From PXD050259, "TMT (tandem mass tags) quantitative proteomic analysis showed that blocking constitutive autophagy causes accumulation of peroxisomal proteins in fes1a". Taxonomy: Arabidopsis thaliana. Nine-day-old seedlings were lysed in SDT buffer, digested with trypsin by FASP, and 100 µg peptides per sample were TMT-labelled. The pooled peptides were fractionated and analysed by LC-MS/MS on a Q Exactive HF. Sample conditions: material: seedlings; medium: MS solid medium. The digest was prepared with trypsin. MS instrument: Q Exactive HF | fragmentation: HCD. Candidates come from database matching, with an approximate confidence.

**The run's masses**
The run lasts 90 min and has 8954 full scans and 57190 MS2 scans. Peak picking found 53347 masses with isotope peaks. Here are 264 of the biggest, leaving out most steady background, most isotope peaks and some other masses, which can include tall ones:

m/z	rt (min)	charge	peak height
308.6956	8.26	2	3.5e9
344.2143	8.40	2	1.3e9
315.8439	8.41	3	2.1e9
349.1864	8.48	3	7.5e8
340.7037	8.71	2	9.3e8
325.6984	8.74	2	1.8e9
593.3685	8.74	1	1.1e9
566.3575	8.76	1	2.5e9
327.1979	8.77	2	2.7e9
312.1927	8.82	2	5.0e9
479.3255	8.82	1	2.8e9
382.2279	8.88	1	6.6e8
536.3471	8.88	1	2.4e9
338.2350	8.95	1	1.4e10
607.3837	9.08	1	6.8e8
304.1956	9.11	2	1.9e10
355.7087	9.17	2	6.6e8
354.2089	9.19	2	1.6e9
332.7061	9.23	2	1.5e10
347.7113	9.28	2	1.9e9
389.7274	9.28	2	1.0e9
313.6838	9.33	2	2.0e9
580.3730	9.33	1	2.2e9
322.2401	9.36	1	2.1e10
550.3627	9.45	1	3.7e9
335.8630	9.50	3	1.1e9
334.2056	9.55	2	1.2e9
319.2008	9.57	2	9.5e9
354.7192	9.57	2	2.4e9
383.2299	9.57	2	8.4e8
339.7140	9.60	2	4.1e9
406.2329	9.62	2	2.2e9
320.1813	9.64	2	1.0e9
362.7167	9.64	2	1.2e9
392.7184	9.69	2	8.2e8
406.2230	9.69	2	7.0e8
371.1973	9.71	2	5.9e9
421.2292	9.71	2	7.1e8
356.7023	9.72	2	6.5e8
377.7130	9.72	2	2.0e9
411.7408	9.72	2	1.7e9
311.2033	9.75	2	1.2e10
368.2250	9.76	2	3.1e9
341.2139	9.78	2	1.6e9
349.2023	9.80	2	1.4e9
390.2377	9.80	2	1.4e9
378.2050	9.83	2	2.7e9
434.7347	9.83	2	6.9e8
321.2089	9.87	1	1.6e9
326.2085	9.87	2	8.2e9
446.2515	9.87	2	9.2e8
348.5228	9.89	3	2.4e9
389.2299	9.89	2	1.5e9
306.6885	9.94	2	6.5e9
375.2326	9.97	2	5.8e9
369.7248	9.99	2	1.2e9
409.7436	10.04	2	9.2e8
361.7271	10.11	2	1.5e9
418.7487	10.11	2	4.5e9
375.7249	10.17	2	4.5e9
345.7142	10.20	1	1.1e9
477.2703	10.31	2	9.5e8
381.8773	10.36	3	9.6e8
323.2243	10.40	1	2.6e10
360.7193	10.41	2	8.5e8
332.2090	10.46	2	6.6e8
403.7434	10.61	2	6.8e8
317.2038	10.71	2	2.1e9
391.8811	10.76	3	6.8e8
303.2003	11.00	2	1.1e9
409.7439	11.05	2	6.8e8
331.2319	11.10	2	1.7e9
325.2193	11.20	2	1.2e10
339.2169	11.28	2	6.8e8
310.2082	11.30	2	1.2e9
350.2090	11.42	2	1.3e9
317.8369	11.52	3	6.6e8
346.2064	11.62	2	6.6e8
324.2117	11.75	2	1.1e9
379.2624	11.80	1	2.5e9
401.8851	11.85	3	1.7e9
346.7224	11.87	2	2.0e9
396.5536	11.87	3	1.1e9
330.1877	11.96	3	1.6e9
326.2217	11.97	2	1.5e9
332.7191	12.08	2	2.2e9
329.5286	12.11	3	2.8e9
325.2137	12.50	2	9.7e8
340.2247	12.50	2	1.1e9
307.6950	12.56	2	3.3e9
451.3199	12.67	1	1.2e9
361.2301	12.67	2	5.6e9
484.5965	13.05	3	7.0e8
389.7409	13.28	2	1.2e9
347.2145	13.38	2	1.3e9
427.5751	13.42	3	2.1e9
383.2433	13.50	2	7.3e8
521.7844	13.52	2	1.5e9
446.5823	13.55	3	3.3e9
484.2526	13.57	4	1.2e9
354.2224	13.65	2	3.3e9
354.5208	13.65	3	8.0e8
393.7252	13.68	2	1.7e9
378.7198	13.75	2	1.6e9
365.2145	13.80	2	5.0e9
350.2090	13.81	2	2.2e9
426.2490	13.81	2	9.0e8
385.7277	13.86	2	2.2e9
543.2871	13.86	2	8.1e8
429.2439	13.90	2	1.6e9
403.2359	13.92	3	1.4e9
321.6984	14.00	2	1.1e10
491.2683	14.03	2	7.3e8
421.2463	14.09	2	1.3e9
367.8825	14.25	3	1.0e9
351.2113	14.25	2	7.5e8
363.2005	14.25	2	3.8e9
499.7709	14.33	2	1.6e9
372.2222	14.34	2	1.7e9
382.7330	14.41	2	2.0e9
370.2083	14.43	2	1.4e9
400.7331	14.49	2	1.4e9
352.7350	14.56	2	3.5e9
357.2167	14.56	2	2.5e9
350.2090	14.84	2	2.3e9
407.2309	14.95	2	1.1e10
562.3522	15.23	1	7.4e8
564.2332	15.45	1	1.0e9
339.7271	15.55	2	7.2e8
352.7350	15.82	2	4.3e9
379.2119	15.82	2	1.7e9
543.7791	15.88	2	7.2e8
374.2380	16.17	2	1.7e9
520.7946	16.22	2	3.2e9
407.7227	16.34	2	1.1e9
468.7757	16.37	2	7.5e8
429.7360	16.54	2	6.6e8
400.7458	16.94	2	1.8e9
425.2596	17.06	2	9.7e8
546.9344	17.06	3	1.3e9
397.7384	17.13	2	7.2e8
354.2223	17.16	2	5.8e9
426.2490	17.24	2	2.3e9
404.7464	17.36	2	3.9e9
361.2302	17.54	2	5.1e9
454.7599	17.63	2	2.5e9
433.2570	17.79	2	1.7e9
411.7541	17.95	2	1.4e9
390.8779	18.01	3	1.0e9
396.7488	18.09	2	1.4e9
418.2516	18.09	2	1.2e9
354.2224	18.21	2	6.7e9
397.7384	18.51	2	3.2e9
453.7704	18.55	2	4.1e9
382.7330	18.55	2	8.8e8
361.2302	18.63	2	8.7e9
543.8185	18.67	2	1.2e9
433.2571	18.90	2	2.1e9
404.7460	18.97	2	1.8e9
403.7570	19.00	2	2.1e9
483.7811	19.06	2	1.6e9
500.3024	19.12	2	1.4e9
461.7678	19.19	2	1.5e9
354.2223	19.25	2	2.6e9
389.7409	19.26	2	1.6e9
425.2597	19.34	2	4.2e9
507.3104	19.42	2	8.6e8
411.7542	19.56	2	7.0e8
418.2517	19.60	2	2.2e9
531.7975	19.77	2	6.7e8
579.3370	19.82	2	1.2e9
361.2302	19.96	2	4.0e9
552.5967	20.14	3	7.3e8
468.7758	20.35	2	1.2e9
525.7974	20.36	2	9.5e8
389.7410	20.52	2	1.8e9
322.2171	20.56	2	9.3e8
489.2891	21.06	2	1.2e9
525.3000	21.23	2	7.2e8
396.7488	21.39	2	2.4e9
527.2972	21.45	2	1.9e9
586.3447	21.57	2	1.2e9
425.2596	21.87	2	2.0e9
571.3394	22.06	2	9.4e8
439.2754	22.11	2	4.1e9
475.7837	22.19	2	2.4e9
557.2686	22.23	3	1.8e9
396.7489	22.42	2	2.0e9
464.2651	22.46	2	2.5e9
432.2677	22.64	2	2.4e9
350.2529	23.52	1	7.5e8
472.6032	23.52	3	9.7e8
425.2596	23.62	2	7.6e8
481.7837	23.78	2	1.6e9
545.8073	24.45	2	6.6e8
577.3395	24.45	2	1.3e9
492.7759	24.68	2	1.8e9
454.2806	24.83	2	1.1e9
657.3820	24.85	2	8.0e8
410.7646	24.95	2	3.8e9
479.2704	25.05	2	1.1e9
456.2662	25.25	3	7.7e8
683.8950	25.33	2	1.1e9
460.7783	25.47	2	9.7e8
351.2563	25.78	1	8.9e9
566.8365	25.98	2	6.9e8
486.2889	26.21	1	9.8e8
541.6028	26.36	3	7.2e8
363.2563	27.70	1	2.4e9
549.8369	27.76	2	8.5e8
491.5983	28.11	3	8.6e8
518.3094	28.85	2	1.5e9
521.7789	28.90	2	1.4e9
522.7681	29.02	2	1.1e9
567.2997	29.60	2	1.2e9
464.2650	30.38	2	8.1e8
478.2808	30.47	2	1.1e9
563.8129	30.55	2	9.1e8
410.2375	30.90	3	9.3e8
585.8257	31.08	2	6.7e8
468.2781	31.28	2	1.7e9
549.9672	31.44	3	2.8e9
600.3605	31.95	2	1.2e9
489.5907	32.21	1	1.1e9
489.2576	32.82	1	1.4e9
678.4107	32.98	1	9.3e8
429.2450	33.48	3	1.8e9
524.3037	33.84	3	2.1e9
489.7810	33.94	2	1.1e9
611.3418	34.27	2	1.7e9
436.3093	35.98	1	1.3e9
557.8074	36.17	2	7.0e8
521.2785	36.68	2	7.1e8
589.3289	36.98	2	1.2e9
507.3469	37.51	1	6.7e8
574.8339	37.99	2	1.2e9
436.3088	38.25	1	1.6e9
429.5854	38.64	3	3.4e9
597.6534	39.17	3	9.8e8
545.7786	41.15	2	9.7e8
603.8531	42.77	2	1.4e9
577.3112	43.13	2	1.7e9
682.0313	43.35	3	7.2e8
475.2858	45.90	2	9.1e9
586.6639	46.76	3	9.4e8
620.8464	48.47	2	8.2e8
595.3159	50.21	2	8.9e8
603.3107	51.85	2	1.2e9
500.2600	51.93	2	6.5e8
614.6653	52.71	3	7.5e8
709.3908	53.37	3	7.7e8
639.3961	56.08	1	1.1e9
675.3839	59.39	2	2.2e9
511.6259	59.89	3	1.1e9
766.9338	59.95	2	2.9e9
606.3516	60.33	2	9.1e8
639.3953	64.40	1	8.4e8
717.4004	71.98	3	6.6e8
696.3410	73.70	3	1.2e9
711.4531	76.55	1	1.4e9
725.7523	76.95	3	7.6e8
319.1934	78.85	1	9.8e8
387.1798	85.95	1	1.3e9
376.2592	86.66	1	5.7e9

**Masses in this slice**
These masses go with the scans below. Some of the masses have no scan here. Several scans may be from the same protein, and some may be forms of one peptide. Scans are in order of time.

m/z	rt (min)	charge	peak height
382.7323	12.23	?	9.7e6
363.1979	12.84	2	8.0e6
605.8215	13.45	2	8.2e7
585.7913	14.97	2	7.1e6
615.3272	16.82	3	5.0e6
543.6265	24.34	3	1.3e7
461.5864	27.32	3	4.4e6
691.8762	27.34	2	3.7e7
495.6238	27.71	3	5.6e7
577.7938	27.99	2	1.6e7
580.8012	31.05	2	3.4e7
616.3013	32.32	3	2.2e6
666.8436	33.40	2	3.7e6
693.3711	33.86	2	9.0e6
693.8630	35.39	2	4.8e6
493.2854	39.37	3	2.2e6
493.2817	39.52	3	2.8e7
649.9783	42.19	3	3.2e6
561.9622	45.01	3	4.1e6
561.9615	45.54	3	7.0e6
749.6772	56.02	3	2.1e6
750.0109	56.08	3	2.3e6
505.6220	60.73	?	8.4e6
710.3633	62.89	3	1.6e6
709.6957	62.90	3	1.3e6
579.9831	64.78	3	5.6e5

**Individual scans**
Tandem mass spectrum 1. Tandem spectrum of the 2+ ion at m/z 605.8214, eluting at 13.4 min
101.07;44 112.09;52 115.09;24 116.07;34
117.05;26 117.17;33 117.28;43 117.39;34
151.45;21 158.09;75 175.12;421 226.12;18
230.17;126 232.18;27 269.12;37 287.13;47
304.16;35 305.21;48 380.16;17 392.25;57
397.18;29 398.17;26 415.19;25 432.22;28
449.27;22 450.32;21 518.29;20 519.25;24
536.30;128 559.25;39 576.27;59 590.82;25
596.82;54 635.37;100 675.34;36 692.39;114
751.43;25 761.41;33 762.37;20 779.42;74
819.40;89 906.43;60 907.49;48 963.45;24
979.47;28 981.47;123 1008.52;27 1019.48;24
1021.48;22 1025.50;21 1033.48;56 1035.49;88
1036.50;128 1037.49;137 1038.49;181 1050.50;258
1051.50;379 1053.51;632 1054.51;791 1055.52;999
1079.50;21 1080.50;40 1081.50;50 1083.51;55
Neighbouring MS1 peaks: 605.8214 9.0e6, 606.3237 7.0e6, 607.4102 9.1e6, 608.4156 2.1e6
Annotated peaks:
175.12 → y1
536.30 → b3
692.39 → b5
635.37 → b4
819.40 → y8
158.09 → y1-NH3
779.42 → b6
576.27 → y5
392.25 → b1
596.82 → parent-H2O^2
112.09 → immonium R-NH3
305.21 → cleaved tag
287.13 → y2-NH3
101.07 → immonium Q
559.25 → y5-NH3
675.34 → y6
304.16 → y2
761.41 → b6-H2O
432.22 → y3
751.43 → a6
415.19 → y3-NH3
519.25 → y4
449.27 → b2
762.37 → y7
518.29 → b3-H2O
Peptide: [+304.2071]-SGSVGSQER
P(correct): 99%

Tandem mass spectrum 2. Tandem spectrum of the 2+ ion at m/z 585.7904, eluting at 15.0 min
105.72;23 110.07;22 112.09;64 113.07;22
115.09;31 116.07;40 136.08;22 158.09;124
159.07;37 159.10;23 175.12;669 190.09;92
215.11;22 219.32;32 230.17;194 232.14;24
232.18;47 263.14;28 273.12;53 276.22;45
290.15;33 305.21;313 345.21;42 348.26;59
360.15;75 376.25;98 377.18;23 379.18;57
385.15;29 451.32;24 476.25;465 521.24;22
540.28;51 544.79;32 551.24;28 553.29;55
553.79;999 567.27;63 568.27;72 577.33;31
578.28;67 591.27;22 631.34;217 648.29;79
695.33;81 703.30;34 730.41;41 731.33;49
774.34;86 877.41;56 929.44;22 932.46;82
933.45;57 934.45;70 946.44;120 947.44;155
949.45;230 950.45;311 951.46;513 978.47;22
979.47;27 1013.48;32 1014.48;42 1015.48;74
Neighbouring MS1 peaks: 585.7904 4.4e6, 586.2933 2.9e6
Annotated peaks:
553.79 → parent-CH4SO^2
175.12 → y1
476.25 → y4
305.21 → cleaved tag
631.34 → b4-CH4SO
158.09 → y1-NH3
376.25 → b1
932.46 → b7-CH4SO
695.33 → b4
648.29 → y6
360.15 → y3-NH3
112.09 → immonium R-NH3
348.26 → a1
273.12 → y2-NH3
731.33 → y7-CH4SO
730.41 → b5-CH4SO
290.15 → y2
377.18 → y3
591.27 → y5
Peptide: [+304.2071]-AM[+15.9949]GDVSDR
P(correct): 99%

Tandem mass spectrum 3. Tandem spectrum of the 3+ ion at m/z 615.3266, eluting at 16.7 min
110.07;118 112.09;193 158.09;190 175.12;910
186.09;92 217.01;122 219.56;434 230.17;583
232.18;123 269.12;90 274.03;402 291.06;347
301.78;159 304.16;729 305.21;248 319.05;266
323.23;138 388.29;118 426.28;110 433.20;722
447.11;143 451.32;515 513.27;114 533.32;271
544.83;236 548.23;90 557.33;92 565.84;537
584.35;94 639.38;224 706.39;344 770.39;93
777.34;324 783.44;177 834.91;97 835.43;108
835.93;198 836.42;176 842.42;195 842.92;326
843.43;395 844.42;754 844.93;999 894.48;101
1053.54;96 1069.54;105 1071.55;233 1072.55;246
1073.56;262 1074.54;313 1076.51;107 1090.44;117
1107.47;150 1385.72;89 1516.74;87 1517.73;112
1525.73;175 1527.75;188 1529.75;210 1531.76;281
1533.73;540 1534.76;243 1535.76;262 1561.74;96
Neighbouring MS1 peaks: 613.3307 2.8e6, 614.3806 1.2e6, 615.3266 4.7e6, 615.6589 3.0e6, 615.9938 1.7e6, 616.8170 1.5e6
Annotated peaks:
175.12 → y1
304.16 → y2
433.20 → y3
706.39 → b8^2
777.34 → y7
305.21 → cleaved tag
835.93 → b10^2+i
112.09 → immonium R-NH3
158.09 → y1-NH3
426.28 → b2^2
835.43 → b10^2
548.23 → y4
Peptide: [+304.2071]-K[+304.2071]NSEGATDEER
P(correct): 99%

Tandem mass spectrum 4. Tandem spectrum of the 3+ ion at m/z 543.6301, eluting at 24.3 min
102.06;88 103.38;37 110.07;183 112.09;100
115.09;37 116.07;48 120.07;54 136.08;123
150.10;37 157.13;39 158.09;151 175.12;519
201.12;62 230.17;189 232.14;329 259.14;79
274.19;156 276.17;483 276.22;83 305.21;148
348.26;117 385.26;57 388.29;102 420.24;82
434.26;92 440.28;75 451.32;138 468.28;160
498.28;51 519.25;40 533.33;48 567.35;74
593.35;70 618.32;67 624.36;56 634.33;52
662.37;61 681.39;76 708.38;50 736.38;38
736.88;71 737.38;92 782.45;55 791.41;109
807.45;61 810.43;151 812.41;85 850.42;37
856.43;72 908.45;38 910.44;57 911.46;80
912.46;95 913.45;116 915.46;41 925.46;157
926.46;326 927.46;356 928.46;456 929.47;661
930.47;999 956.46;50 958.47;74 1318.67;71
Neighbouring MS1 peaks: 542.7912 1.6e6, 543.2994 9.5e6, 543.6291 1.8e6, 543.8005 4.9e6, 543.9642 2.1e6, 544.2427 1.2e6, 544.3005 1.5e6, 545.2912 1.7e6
Annotated peaks:
175.12 → y1
232.14 → y2
158.09 → y1-NH3
305.21 → cleaved tag
112.09 → immonium R-NH3
420.24 → b1
634.33 → b3
498.28 → y6^2
850.42 → b5
Peptide: [+304.2071]-DVDTDK[+304.2071]DGR
P(correct): 90%
Likely co-fragmented peptide: [+304.2071]-YVGGETR, 2+, precursor 543.30. Ions: y2 276.17, y5 519.25, b2 567.35, y6 618.32, b3 624.36, b4 681.39, b5 810.43

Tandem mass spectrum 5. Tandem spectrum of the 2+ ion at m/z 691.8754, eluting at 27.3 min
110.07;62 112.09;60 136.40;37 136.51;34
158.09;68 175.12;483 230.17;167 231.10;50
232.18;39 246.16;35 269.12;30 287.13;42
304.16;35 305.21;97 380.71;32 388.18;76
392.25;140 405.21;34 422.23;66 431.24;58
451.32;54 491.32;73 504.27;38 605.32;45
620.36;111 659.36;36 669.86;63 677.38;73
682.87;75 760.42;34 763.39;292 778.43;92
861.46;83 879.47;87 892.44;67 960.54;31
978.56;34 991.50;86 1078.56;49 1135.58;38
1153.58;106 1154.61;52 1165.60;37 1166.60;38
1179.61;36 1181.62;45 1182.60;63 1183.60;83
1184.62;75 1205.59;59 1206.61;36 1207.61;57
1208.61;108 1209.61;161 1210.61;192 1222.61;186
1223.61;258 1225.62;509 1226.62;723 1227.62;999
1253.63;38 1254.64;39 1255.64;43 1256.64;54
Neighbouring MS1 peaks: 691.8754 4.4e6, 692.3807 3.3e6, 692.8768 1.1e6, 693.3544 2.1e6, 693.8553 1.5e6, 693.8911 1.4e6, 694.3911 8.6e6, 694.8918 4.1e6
Annotated peaks:
175.12 → y1
763.39 → y7
392.25 → b1
620.36 → b3
305.21 → cleaved tag
778.43 → b5
879.47 → b6
991.50 → y9
861.46 → b6-H2O
388.18 → y3-NH3
682.87 → parent-H2O^2
491.32 → b2
677.38 → b4
158.09 → y1-NH3
892.44 → y8
112.09 → immonium R-NH3
605.32 → y5
287.13 → y2-NH3
504.27 → y4
304.16 → y2
760.42 → b5-H2O
405.21 → y3
960.54 → b7-H2O
Peptide: [+304.2071]-SVEGTTVTER
P(correct): 99%

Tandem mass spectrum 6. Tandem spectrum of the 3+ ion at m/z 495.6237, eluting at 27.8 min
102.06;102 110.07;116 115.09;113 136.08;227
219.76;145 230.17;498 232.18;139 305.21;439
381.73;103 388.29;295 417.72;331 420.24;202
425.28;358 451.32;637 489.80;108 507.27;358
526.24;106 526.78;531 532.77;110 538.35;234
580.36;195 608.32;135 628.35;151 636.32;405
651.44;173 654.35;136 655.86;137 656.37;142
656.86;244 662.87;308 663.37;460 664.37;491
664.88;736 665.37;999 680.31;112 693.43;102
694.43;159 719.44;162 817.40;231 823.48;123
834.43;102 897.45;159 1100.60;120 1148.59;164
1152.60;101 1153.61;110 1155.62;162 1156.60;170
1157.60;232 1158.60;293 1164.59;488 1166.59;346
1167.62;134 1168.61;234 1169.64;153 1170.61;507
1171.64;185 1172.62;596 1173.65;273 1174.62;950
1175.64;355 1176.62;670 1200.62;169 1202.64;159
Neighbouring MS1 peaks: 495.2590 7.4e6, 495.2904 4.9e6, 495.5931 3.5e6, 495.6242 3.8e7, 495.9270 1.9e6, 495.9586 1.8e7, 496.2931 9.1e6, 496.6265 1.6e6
Annotated peaks:
451.32 → y1
305.21 → cleaved tag
636.32 → b3
507.27 → b2
425.28 → y4^2
580.36 → y2
719.44 → y3-NH3
608.32 → a3
489.80 → y5^2
102.06 → immonium E
Peptide: [+304.2071]-SDEIREK[+304.2071]
P(correct): 45%

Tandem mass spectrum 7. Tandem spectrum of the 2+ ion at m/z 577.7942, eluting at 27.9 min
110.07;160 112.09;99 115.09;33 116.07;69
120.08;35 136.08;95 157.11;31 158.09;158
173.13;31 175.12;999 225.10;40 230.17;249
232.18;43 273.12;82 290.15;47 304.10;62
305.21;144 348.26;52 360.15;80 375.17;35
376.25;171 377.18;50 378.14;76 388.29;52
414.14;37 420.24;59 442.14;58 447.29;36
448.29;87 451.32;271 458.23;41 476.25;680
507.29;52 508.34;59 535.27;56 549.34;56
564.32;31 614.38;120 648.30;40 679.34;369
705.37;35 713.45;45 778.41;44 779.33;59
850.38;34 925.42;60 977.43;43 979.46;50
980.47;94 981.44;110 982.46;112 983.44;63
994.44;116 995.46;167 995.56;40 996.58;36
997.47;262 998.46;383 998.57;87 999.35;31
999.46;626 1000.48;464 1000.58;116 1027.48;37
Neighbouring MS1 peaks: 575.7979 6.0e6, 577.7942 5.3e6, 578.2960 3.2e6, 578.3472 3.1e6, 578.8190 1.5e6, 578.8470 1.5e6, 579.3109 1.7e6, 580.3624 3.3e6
Compared with scan 2, the neutral mass is about 15.99 Da lighter. The peaks in common include that scan's b1, y1, y2, y3, y4 and y6. Shifted by that mass: scan 2's b4 to 679.34.
Annotated peaks:
175.12 → y1
476.25 → y4
679.34 → b4
376.25 → b1
158.09 → y1-NH3
305.21 → cleaved tag
112.09 → immonium R-NH3
980.47 → b7
273.12 → y2-NH3
360.15 → y3-NH3
304.10 → int(MGD)
779.33 → y7
348.26 → a1
507.29 → b2
377.18 → y3
290.15 → y2
778.41 → b5
458.23 → y4-H2O
648.30 → y6
157.11 → y1-H2O
564.32 → b3
Peptide: [+304.2071]-AMGDVSDR
P(correct): 99%

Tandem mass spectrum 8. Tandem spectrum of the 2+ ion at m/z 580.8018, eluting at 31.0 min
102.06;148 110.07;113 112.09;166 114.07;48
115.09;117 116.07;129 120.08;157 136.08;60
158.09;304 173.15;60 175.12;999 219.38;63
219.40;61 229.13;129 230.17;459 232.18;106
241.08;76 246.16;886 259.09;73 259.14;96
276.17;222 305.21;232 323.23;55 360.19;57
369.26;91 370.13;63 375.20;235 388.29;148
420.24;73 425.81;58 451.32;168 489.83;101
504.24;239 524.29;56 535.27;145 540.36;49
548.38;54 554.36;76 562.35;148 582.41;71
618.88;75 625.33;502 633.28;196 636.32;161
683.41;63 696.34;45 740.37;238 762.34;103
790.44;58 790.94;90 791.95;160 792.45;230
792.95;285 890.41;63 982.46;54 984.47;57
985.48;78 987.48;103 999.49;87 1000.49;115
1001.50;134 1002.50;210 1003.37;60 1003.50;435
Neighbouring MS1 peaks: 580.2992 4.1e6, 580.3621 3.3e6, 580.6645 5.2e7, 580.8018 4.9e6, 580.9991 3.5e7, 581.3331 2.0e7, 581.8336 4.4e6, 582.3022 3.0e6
Annotated peaks:
175.12 → y1
625.33 → y5
158.09 → y1-NH3
305.21 → cleaved tag
276.17 → y2
112.09 → immonium R-NH3
636.32 → b3
120.08 → immonium F
535.27 → b2
259.14 → y2-NH3
985.48 → b6
420.24 → b1
360.19 → y3-NH3
524.29 → y4
Peptide: [+304.2071]-DDTFTTR isolated at M+1
P(correct): 95%

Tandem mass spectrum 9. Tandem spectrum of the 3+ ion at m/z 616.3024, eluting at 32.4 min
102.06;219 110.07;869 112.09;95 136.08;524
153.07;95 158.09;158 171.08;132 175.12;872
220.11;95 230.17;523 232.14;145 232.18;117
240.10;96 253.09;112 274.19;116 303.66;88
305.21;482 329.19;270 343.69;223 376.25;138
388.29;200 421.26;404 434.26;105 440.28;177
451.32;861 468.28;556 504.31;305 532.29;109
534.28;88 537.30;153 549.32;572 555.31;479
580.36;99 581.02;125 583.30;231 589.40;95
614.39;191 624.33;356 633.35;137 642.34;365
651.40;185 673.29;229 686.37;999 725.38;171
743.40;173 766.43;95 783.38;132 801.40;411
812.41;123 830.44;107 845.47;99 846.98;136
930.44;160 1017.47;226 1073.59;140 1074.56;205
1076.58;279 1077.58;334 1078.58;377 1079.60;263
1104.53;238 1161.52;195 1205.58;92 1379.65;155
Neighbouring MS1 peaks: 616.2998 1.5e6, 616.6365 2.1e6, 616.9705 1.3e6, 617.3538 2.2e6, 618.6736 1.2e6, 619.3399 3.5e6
Annotated peaks:
686.37 → y5
175.12 → y1
110.07 → immonium H
549.32 → y4
468.28 → b1
136.08 → immonium Y
305.21 → cleaved tag
555.31 → b2
801.40 → y6
421.26 → y3
642.34 → b3
624.33 → b3-H2O
1017.47 → y8
343.69 → y5^2
102.06 → immonium E
1161.52 → b8
440.28 → a1
725.38 → b4-H2O
930.44 → y7
158.09 → y1-NH3
537.30 → b2-H2O
783.38 → y6-H2O
812.41 → b5-H2O
274.19 → y2
253.09 → int(DH)
532.29 → y4-NH3
112.09 → immonium R-NH3
Peptide: [+304.2071]-YSSTSSEDHQFVR
P(correct): 99%

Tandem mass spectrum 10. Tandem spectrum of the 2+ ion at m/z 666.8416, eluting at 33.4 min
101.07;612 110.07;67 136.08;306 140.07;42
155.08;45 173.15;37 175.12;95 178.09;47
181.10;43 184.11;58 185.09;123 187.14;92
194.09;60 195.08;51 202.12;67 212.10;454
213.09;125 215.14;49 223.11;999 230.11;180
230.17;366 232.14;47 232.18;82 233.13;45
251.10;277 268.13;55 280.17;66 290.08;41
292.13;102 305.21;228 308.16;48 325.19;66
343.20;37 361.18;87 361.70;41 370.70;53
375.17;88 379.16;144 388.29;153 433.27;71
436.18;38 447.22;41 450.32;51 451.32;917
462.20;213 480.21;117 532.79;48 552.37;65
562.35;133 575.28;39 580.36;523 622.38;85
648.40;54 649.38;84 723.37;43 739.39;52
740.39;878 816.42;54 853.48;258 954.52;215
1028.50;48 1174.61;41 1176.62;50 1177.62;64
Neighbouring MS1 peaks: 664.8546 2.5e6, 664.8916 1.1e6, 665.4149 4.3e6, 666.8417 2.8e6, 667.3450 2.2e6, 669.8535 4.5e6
Annotated peaks:
223.11 → a2
451.32 → y1
740.39 → y3
101.07 → immonium Q
580.36 → y2
212.10 → int(QT-H2O)
136.08 → immonium Y
251.10 → b2
853.48 → y4
305.21 → cleaved tag
954.52 → y5
462.20 → b4-H2O
230.11 → int(QT)
379.16 → b3
562.35 → y2-H2O
480.21 → b4
292.13 → int(YQ)
187.14 → int(TL-CO)
375.17 → int(TLC[+57.0215])
202.12 → int(QT-CO)
325.19 → int(QTL-H2O)
215.14 → int(TL)
532.79 → y6-H2O^2
723.37 → y3-NH3
290.08 → int(C[+57.0215]E)
575.28 → b5-H2O
343.20 → int(QTL)
Peptide: SYQTLC[+57.0215]EK[+304.2071]
P(correct): 99%

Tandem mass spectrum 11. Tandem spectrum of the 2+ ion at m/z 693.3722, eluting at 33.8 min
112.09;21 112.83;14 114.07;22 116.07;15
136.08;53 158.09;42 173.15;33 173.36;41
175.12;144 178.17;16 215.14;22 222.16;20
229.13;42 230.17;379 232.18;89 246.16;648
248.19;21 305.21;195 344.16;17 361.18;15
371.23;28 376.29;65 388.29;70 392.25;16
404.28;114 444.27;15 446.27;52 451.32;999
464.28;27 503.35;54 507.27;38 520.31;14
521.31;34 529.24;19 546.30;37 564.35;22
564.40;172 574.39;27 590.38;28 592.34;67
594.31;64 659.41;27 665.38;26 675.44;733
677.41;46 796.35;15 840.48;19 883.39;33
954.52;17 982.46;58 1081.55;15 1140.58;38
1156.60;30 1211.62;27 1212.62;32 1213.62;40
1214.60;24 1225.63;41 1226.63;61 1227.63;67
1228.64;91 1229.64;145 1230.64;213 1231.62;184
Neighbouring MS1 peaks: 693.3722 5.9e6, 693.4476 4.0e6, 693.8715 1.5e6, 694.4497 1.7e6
Annotated peaks:
246.16 → y2
305.21 → cleaved tag
175.12 → y1
404.28 → b1
376.29 → a1
982.46 → y9
503.35 → b2
136.08 → immonium Y
677.41 → b4
158.09 → y1-NH3
229.13 → y2-NH3
1213.62 → b9+2i
1140.58 → b8
883.39 → y8
1212.62 → b9+i
590.38 → b3
659.41 → b4-H2O
1211.62 → b9
112.09 → immonium R-NH3
529.24 → y5-NH3
840.48 → b5
344.16 → y3-NH3
954.52 → b6
796.35 → y7
361.18 → y3
Peptide: [+304.2071]-VVSSYNADAR
P(correct): 99%

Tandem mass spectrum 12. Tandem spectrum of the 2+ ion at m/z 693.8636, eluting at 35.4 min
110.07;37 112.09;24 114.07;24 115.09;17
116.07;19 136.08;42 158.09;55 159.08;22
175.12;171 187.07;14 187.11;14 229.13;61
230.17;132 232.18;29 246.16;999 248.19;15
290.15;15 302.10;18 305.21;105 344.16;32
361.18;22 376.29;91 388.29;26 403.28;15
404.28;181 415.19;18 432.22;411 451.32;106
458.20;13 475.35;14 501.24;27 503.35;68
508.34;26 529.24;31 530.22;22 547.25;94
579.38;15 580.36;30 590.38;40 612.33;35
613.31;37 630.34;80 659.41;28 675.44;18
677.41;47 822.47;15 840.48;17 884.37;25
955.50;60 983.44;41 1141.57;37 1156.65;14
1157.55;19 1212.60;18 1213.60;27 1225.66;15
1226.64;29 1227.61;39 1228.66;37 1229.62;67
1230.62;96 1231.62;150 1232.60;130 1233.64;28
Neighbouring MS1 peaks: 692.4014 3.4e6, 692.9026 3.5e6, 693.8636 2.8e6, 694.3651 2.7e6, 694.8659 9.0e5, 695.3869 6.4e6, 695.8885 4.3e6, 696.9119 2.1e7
Relative to scan 11, this peptide measures about 0.98 Da heavier. Recurring here: scan 11's b1, b2, b3, b4, b5, y1, y2 and y3. Shifted by that mass: that scan's b6 to 955.50, b8 to 1141.57, b9 to 1212.60, y8 to 884.37, y9 to 983.44.
Annotated peaks:
246.16 → y2
432.22 → y4
404.28 → b1
175.12 → y1
305.21 → cleaved tag
547.25 → y5
376.29 → a1
503.35 → b2
229.13 → y2-NH3
955.50 → b6
158.09 → y1-NH3
677.41 → b4
136.08 → immonium Y
983.44 → y9
590.38 → b3
1141.57 → b8
344.16 → y3-NH3
529.24 → y5-H2O
659.41 → b4-H2O
884.37 → y8
112.09 → immonium R-NH3
159.08 → int(N[+0.9840]A-CO)
530.22 → y5-NH3
361.18 → y3
302.10 → int(N[+0.9840]AD)
1212.60 → b9
415.19 → y4-NH3
840.48 → b5
822.47 → b5-H2O
187.11 → int(VS)
187.07 → int(N[+0.9840]A)
475.35 → a2
Peptide: [+304.2071]-VVSSYN[+0.9840]ADAR
P(correct): 99%

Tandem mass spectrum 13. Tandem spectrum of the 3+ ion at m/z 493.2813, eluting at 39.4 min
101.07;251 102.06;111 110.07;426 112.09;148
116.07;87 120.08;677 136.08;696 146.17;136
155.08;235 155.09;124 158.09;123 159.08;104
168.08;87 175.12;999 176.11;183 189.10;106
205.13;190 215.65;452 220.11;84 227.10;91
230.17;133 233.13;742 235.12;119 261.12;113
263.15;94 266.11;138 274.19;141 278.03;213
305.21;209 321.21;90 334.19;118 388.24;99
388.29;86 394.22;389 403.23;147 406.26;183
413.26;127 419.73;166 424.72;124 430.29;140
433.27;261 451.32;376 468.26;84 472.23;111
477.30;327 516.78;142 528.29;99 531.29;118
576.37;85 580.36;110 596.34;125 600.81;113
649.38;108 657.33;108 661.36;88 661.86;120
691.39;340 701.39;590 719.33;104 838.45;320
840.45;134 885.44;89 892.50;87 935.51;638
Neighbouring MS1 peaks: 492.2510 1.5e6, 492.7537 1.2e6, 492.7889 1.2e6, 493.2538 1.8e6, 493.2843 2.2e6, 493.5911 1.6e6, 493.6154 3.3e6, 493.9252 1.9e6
Annotated peaks:
175.12 → y1
215.65 → y3^2
394.22 → y6^2
691.39 → b4
477.30 → b2
305.21 → cleaved tag
406.26 → b1
112.09 → immonium R-NH3
430.29 → y3
413.26 → y3-NH3
158.09 → y1-NH3
102.06 → immonium E
657.33 → y5-NH3
528.29 → y4-NH3
885.44 → y7-NH3
576.37 → b3
Peptide: [+304.2071]-TAVDIEDVRR
P(correct): 99%

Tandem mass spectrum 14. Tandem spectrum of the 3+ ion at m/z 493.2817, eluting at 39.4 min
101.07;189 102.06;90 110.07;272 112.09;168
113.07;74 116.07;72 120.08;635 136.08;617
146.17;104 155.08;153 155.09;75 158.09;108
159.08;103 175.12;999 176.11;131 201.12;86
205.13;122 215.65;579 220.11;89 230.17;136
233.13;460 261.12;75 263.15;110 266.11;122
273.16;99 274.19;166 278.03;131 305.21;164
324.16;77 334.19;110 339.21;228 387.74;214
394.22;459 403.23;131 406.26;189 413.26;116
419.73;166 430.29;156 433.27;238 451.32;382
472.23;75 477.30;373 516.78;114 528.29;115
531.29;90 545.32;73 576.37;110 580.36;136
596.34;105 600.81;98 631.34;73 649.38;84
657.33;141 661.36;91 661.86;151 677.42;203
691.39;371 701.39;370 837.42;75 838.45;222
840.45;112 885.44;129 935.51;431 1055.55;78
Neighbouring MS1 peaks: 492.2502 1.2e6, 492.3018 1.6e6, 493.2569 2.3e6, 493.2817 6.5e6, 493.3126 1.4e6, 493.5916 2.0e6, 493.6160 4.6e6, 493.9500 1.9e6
Same precursor as scan 13 and at about the same time. Shared peaks include that scan's b1, b2, b3, b4, y1, y3, y3^2 and y6^2.
Annotated peaks:
175.12 → y1
215.65 → y3^2
394.22 → y6^2
477.30 → b2
691.39 → b4
406.26 → b1
112.09 → immonium R-NH3
305.21 → cleaved tag
430.29 → y3
657.33 → y5-NH3
885.44 → y7-NH3
413.26 → y3-NH3
528.29 → y4-NH3
576.37 → b3
158.09 → y1-NH3
273.16 → y4^2
102.06 → immonium E
1055.55 → y9-NH3
545.32 → y4
Peptide: [+304.2071]-TAVDIEDVRR
P(correct): 99%

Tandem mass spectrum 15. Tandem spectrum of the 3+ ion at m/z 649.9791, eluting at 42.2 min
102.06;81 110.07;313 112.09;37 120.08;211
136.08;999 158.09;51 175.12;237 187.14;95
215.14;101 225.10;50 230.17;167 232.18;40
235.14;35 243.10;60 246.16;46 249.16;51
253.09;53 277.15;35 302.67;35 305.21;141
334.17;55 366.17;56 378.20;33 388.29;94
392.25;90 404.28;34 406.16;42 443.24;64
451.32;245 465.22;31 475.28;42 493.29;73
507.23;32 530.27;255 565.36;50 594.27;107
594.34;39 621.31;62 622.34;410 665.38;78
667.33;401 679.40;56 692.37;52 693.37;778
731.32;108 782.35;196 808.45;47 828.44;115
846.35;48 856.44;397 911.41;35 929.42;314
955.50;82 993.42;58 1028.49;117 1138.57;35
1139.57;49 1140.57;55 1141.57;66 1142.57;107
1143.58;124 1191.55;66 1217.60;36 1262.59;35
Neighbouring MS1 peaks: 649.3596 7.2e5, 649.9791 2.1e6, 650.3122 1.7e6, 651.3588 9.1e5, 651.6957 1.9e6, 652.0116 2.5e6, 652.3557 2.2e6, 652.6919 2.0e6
Annotated peaks:
136.08 → immonium Y
693.37 → b4
622.34 → b3
667.33 → y6-CH4SO
856.44 → b5
929.42 → y8-CH4SO
110.07 → immonium H
530.27 → y5-CH4SO
175.12 → y1
120.08 → immonium F
782.35 → y7-CH4SO
305.21 → cleaved tag
1028.49 → y9-CH4SO
828.44 → a5
731.32 → y6
594.27 → y5
392.25 → b1
955.50 → b6
102.06 → immonium E
665.38 → a4
493.29 → b2
1191.55 → y10-CH4SO
443.24 → y4-CH4SO
993.42 → y8
366.17 → y6^2
334.17 → y6-CH4SO^2
253.09 → int(DH)
158.09 → y1-NH3
225.10 → int(HS)
846.35 → y7
246.16 → y2
475.28 → b2-H2O
594.34 → a3
112.09 → immonium R-NH3
1217.60 → b8
1262.59 → y11-CH4SO
507.23 → y4
Peptide: [+304.2071]-STEAYVFDHSNM[+15.9949]AR
P(correct): 99%

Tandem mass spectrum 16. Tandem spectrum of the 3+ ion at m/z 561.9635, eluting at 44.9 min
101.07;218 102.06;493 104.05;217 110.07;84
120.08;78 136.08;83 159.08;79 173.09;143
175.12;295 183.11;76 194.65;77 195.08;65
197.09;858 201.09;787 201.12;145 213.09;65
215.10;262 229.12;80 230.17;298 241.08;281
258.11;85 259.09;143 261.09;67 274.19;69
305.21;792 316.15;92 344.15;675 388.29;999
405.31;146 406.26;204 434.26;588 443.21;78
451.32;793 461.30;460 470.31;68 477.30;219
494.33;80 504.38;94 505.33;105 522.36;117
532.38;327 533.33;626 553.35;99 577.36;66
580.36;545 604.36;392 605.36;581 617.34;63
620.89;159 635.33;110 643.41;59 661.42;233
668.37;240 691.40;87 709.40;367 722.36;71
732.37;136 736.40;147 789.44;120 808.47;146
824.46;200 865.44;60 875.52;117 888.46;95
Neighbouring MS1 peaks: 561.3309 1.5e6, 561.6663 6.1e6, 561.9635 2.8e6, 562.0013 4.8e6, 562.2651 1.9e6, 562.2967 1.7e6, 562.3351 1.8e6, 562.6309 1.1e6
Annotated peaks:
305.21 → cleaved tag
533.33 → b2
434.26 → b1
102.06 → immonium E
604.36 → b3
175.12 → y1
101.07 → immonium Q
104.05 → immonium M
406.26 → a1
732.37 → y6-CH4SO
789.44 → b5
505.33 → a2
888.46 → y8-CH4SO
274.19 → y2
470.31 → y4-CH4SO
617.34 → y5-CH4SO
Peptide: [+304.2071]-EVAQGVDM[+15.9949]M[+15.9949]IVR
P(correct): 99%

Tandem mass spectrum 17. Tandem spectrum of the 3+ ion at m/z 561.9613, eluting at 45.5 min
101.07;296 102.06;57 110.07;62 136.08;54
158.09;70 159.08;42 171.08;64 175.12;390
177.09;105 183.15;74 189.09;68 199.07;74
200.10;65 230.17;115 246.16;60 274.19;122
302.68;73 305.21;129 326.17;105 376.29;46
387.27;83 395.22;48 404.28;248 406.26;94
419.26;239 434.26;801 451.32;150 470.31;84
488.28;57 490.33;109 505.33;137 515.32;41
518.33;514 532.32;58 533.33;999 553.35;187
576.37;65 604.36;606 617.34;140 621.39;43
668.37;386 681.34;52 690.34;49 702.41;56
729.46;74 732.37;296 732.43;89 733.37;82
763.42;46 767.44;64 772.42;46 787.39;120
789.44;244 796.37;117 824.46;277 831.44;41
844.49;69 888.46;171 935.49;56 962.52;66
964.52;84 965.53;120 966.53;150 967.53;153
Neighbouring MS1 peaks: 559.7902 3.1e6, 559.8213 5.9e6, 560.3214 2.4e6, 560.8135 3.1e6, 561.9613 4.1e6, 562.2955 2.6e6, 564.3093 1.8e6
The same precursor as scan 16. The peaks in common include scan 16's b1, b2, b3, b5, y1 and y2.
Annotated peaks:
533.33 → b2
434.26 → b1
604.36 → b3
175.12 → y1
101.07 → immonium Q
732.37 → y6-CH4SO
789.44 → b5
888.46 → y8-CH4SO
617.34 → y5-CH4SO
505.33 → a2
305.21 → cleaved tag
274.19 → y2
796.37 → y6
406.26 → a1
470.31 → y4-CH4SO
387.27 → y3
158.09 → y1-NH3
200.10 → int(AQ)
576.37 → a3
102.06 → immonium E
681.34 → y5
515.32 → b2-H2O
831.44 → y7-CH4SO
Peptide: [+304.2071]-EVAQGVDM[+15.9949]M[+15.9949]IVR
P(correct): 99%

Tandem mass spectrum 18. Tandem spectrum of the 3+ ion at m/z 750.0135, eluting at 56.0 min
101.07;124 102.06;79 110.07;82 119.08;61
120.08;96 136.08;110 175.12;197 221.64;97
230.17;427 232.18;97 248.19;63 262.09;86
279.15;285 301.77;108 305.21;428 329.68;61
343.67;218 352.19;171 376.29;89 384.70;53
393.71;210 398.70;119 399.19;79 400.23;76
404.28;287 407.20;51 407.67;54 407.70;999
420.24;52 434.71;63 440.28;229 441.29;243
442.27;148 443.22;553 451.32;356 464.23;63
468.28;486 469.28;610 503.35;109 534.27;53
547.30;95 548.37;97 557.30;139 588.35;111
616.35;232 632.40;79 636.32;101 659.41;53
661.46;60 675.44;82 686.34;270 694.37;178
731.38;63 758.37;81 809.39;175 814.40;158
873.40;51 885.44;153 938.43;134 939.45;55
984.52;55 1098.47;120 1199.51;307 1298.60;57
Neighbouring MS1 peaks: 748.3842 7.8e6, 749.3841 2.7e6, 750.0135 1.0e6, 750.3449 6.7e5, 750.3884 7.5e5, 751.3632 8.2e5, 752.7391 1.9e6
Annotated peaks:
407.70 → b4^2
443.22 → b5^2
305.21 → cleaved tag
1199.51 → y10-CH4SO
279.15 → b2^2
686.34 → b3
343.67 → b3^2
175.12 → y1
694.37 → y6-CH4SO
809.39 → y7-CH4SO
814.40 → b4
885.44 → b5
442.27 → b1
557.30 → b2
938.43 → y8-CH4SO
101.07 → immonium Q
1098.47 → y9-CH4SO
398.70 → b4-H2O^2
221.64 → b1^2
120.08 → immonium F
547.30 → y5-CH4SO
110.07 → immonium H
758.37 → y6
102.06 → immonium E
399.19 → b4-NH3^2
400.23 → y4-CH4SO
464.23 → y4
434.71 → b5-NH3^2
534.27 → b7-H2O^2
873.40 → y7
Peptide: [+304.2071]-HDEQAVTC[+57.0215]EDFFAAM[+15.9949]R isolated at M+1
P(correct): 99%

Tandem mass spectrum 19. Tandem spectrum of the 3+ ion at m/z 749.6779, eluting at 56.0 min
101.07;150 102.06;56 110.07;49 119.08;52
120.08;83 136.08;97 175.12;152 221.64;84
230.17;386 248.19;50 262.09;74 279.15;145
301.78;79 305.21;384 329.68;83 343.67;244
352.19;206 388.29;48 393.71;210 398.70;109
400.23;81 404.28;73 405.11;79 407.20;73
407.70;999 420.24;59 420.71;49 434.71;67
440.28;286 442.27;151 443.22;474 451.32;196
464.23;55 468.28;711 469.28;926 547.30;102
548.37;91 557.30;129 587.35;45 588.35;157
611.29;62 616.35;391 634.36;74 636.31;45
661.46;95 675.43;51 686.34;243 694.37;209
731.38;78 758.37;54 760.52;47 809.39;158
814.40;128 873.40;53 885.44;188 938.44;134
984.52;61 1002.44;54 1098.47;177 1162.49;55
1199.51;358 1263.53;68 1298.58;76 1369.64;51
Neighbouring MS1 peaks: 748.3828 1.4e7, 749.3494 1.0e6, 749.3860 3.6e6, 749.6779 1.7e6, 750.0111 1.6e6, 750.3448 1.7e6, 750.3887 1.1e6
Annotated peaks:
407.70 → b4^2
443.22 → b5^2
305.21 → cleaved tag
1199.51 → y10-CH4SO
343.67 → b3^2
686.34 → b3
694.37 → y6-CH4SO
885.44 → b5
1098.47 → y9-CH4SO
809.39 → y7-CH4SO
175.12 → y1
442.27 → b1
101.07 → immonium Q
279.15 → b2^2
938.44 → y8-CH4SO
557.30 → b2
814.40 → b4
398.70 → b4-H2O^2
547.30 → y5-CH4SO
221.64 → b1^2
120.08 → immonium F
400.23 → y4-CH4SO
405.11 → int(C[+57.0215]ED)
1298.58 → y11-CH4SO
434.71 → b5-NH3^2
611.29 → y5
984.52 → b6
102.06 → immonium E
464.23 → y4
758.37 → y6
873.40 → y7
110.07 → immonium H
Peptide: [+304.2071]-HDEQAVTC[+57.0215]EDFFAAM[+15.9949]R
P(correct): 99%

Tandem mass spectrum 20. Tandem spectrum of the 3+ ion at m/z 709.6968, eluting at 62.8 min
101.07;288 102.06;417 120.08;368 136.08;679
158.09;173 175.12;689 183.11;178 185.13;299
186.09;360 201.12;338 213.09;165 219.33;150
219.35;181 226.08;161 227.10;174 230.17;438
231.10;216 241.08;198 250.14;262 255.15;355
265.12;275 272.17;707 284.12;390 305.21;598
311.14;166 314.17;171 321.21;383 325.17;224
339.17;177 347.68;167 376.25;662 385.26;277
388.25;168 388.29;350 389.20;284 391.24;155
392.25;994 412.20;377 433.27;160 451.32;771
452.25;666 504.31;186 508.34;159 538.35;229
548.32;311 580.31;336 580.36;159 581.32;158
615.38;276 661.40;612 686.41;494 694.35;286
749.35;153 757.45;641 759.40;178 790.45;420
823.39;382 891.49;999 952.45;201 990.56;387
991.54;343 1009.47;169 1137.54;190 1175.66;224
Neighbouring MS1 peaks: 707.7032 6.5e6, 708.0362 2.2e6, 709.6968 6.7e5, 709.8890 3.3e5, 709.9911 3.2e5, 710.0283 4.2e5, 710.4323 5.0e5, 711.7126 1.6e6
Annotated peaks:
891.49 → y7
272.17 → y2
175.12 → y1
136.08 → immonium Y
452.25 → b1
661.40 → y5
305.21 → cleaved tag
790.45 → y6
102.06 → immonium E
990.56 → y8
823.39 → b4
255.15 → y2-NH3
580.31 → b2
548.32 → y4
101.07 → immonium Q
694.35 → b3
385.26 → y3
759.40 → b4-CH4SO
158.09 → y1-NH3
Peptide: [+304.2071]-M[+15.9949]QNEEGQVTELYIPR
P(correct): 99%

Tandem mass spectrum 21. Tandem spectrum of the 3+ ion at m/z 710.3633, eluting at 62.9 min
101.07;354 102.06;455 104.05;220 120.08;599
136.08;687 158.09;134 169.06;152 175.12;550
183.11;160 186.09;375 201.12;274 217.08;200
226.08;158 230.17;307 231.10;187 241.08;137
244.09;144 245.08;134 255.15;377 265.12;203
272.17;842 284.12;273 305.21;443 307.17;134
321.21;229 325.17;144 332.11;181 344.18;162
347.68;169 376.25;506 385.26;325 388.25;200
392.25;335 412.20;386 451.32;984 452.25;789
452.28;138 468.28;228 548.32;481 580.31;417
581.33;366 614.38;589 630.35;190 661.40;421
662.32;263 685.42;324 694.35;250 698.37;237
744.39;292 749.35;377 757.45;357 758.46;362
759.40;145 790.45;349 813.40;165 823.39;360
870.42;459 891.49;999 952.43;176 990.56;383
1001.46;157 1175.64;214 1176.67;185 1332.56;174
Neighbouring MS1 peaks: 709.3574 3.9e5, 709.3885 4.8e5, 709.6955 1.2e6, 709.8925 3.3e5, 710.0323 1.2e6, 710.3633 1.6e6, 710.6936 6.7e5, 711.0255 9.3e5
Annotated peaks:
891.49 → y7
272.17 → y2
452.25 → b1
136.08 → immonium Y
175.12 → y1
548.32 → y4
102.06 → immonium E
305.21 → cleaved tag
661.40 → y5
580.31 → b2
990.56 → y8
255.15 → y2-NH3
823.39 → b4
101.07 → immonium Q
790.45 → y6
385.26 → y3
694.35 → b3
104.05 → immonium M
1175.64 → y10
630.35 → b3-CH4SO
952.43 → b5
344.18 → int(TEL)
759.40 → b4-CH4SO
158.09 → y1-NH3
Peptide: [+304.2071]-M[+15.9949]QNEEGQVTELYIPR isolated at M+2
P(correct): 99%

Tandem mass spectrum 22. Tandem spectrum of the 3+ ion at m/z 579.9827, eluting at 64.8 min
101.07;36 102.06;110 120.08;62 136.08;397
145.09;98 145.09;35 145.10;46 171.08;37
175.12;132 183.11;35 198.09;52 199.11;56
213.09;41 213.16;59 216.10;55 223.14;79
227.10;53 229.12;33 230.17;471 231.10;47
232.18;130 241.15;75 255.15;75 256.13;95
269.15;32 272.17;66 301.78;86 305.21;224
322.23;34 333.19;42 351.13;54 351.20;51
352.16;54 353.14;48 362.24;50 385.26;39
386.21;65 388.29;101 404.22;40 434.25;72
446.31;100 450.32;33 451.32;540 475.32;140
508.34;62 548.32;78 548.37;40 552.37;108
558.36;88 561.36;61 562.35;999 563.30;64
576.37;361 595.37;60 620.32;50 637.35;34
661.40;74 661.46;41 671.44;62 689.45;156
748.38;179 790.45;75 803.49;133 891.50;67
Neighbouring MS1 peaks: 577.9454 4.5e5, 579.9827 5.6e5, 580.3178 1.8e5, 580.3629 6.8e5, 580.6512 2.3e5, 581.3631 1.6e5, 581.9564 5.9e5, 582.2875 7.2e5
Against scan 20, this peptide measures about 389.14 Da lighter. The peaks in common include that scan's y1, y2, y3, y4, y5 and y6. Moved by the same mass: that scan's b4 to 434.25 (b1 here).
Annotated peaks:
136.08 → immonium Y
305.21 → cleaved tag
748.38 → b4
175.12 → y1
102.06 → immonium E
548.32 → y4
790.45 → y6
255.15 → y2-NH3
661.40 → y5
434.25 → b1
272.17 → y2
563.30 → b2
620.32 → b3
385.26 → y3
101.07 → immonium Q
Peptide: [+304.2071]-EEGQVTELYIPR
P(correct): 99%

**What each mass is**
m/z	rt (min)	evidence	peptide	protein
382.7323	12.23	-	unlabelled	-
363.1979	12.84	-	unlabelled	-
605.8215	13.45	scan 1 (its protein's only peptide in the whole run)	[+304.2071]-SGSVGSQER	PSAT1 (rests on one peptide)
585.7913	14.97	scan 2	[+304.2071]-AM[+15.9949]GDVSDR	DDB1A (or a close relative)
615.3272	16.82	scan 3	[+304.2071]-K[+304.2071]NSEGATDEER	DDB1A
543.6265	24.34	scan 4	[+304.2071]-DVDTDK[+304.2071]DGR	CPK32 (or a close relative)
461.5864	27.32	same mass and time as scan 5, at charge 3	[+304.2071]-SVEGTTVTER	HEME2
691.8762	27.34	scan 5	[+304.2071]-SVEGTTVTER	HEME2
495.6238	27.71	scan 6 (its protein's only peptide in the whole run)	[+304.2071]-SDEIREK[+304.2071] (only a guess)	At5g38830 (or a close relative), if the peptide is right (rests on one peptide)
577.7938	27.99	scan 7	[+304.2071]-AMGDVSDR	DDB1A (or a close relative)
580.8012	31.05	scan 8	[+304.2071]-DDTFTTR isolated at M+1	MPA1
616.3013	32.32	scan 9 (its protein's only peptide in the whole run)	[+304.2071]-YSSTSSEDHQFVR	DEGP7 (rests on one peptide)
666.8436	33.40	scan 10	SYQTLC[+57.0215]EK[+304.2071]	HEME2
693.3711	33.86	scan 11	[+304.2071]-VVSSYNADAR	MPA1
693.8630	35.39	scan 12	[+304.2071]-VVSSYN[+0.9840]ADAR	MPA1
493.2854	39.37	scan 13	[+304.2071]-TAVDIEDVRR	CPK32 (or a close relative)
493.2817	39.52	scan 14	[+304.2071]-TAVDIEDVRR	CPK32 (or a close relative)
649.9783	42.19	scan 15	[+304.2071]-STEAYVFDHSNM[+15.9949]AR	MPA1
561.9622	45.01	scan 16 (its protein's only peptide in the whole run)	[+304.2071]-EVAQGVDM[+15.9949]M[+15.9949]IVR	IMDH3 (rests on one peptide)
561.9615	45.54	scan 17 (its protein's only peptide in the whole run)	[+304.2071]-EVAQGVDM[+15.9949]M[+15.9949]IVR	IMDH3 (rests on one peptide)
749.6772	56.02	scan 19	[+304.2071]-HDEQAVTC[+57.0215]EDFFAAM[+15.9949]R	MPA1
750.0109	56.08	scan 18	[+304.2071]-HDEQAVTC[+57.0215]EDFFAAM[+15.9949]R isolated at M+1	MPA1
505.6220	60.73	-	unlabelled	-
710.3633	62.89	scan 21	[+304.2071]-M[+15.9949]QNEEGQVTELYIPR isolated at M+2	RPS21C
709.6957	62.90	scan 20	[+304.2071]-M[+15.9949]QNEEGQVTELYIPR	RPS21C
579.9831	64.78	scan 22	[+304.2071]-EEGQVTELYIPR	RPS21C

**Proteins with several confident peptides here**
- Scans 2, 3 and 7: 2 peptides of DNA damage-binding protein 1a (DDB1A, Q9M0V3). These scans cover residues 103-110 and 938-948 of its 1088 residues. 1 of the peptides could also come from a close relative.
- Scans 4, 13 and 14: 2 peptides of Calcium-dependent protein kinase 32 (CPK32, Q6NLQ6). These scans cover residues 101-110 and 482-490 of its 538 residues. Each could also come from a close relative.
- Scans 5 and 10: 2 peptides of Uroporphyrinogen decarboxylase 2, chloroplastic (HEME2, O22886). These scans cover residues 37-46 and 82-89 of its 394 residues.
- Scans 8, 11, 12, 15, 18 and 19: 4 peptides of Puromycin-sensitive aminopeptidase (MPA1, Q8H0S9). These scans cover residues 202-208, 415-430, 454-463 and 677-690 of its 883 residues.
- Scans 20, 21 and 22: 2 peptides of Small ribosomal subunit protein eS21y (RPS21C, Q3E902). These scans cover residues 1-15 of its 82 residues.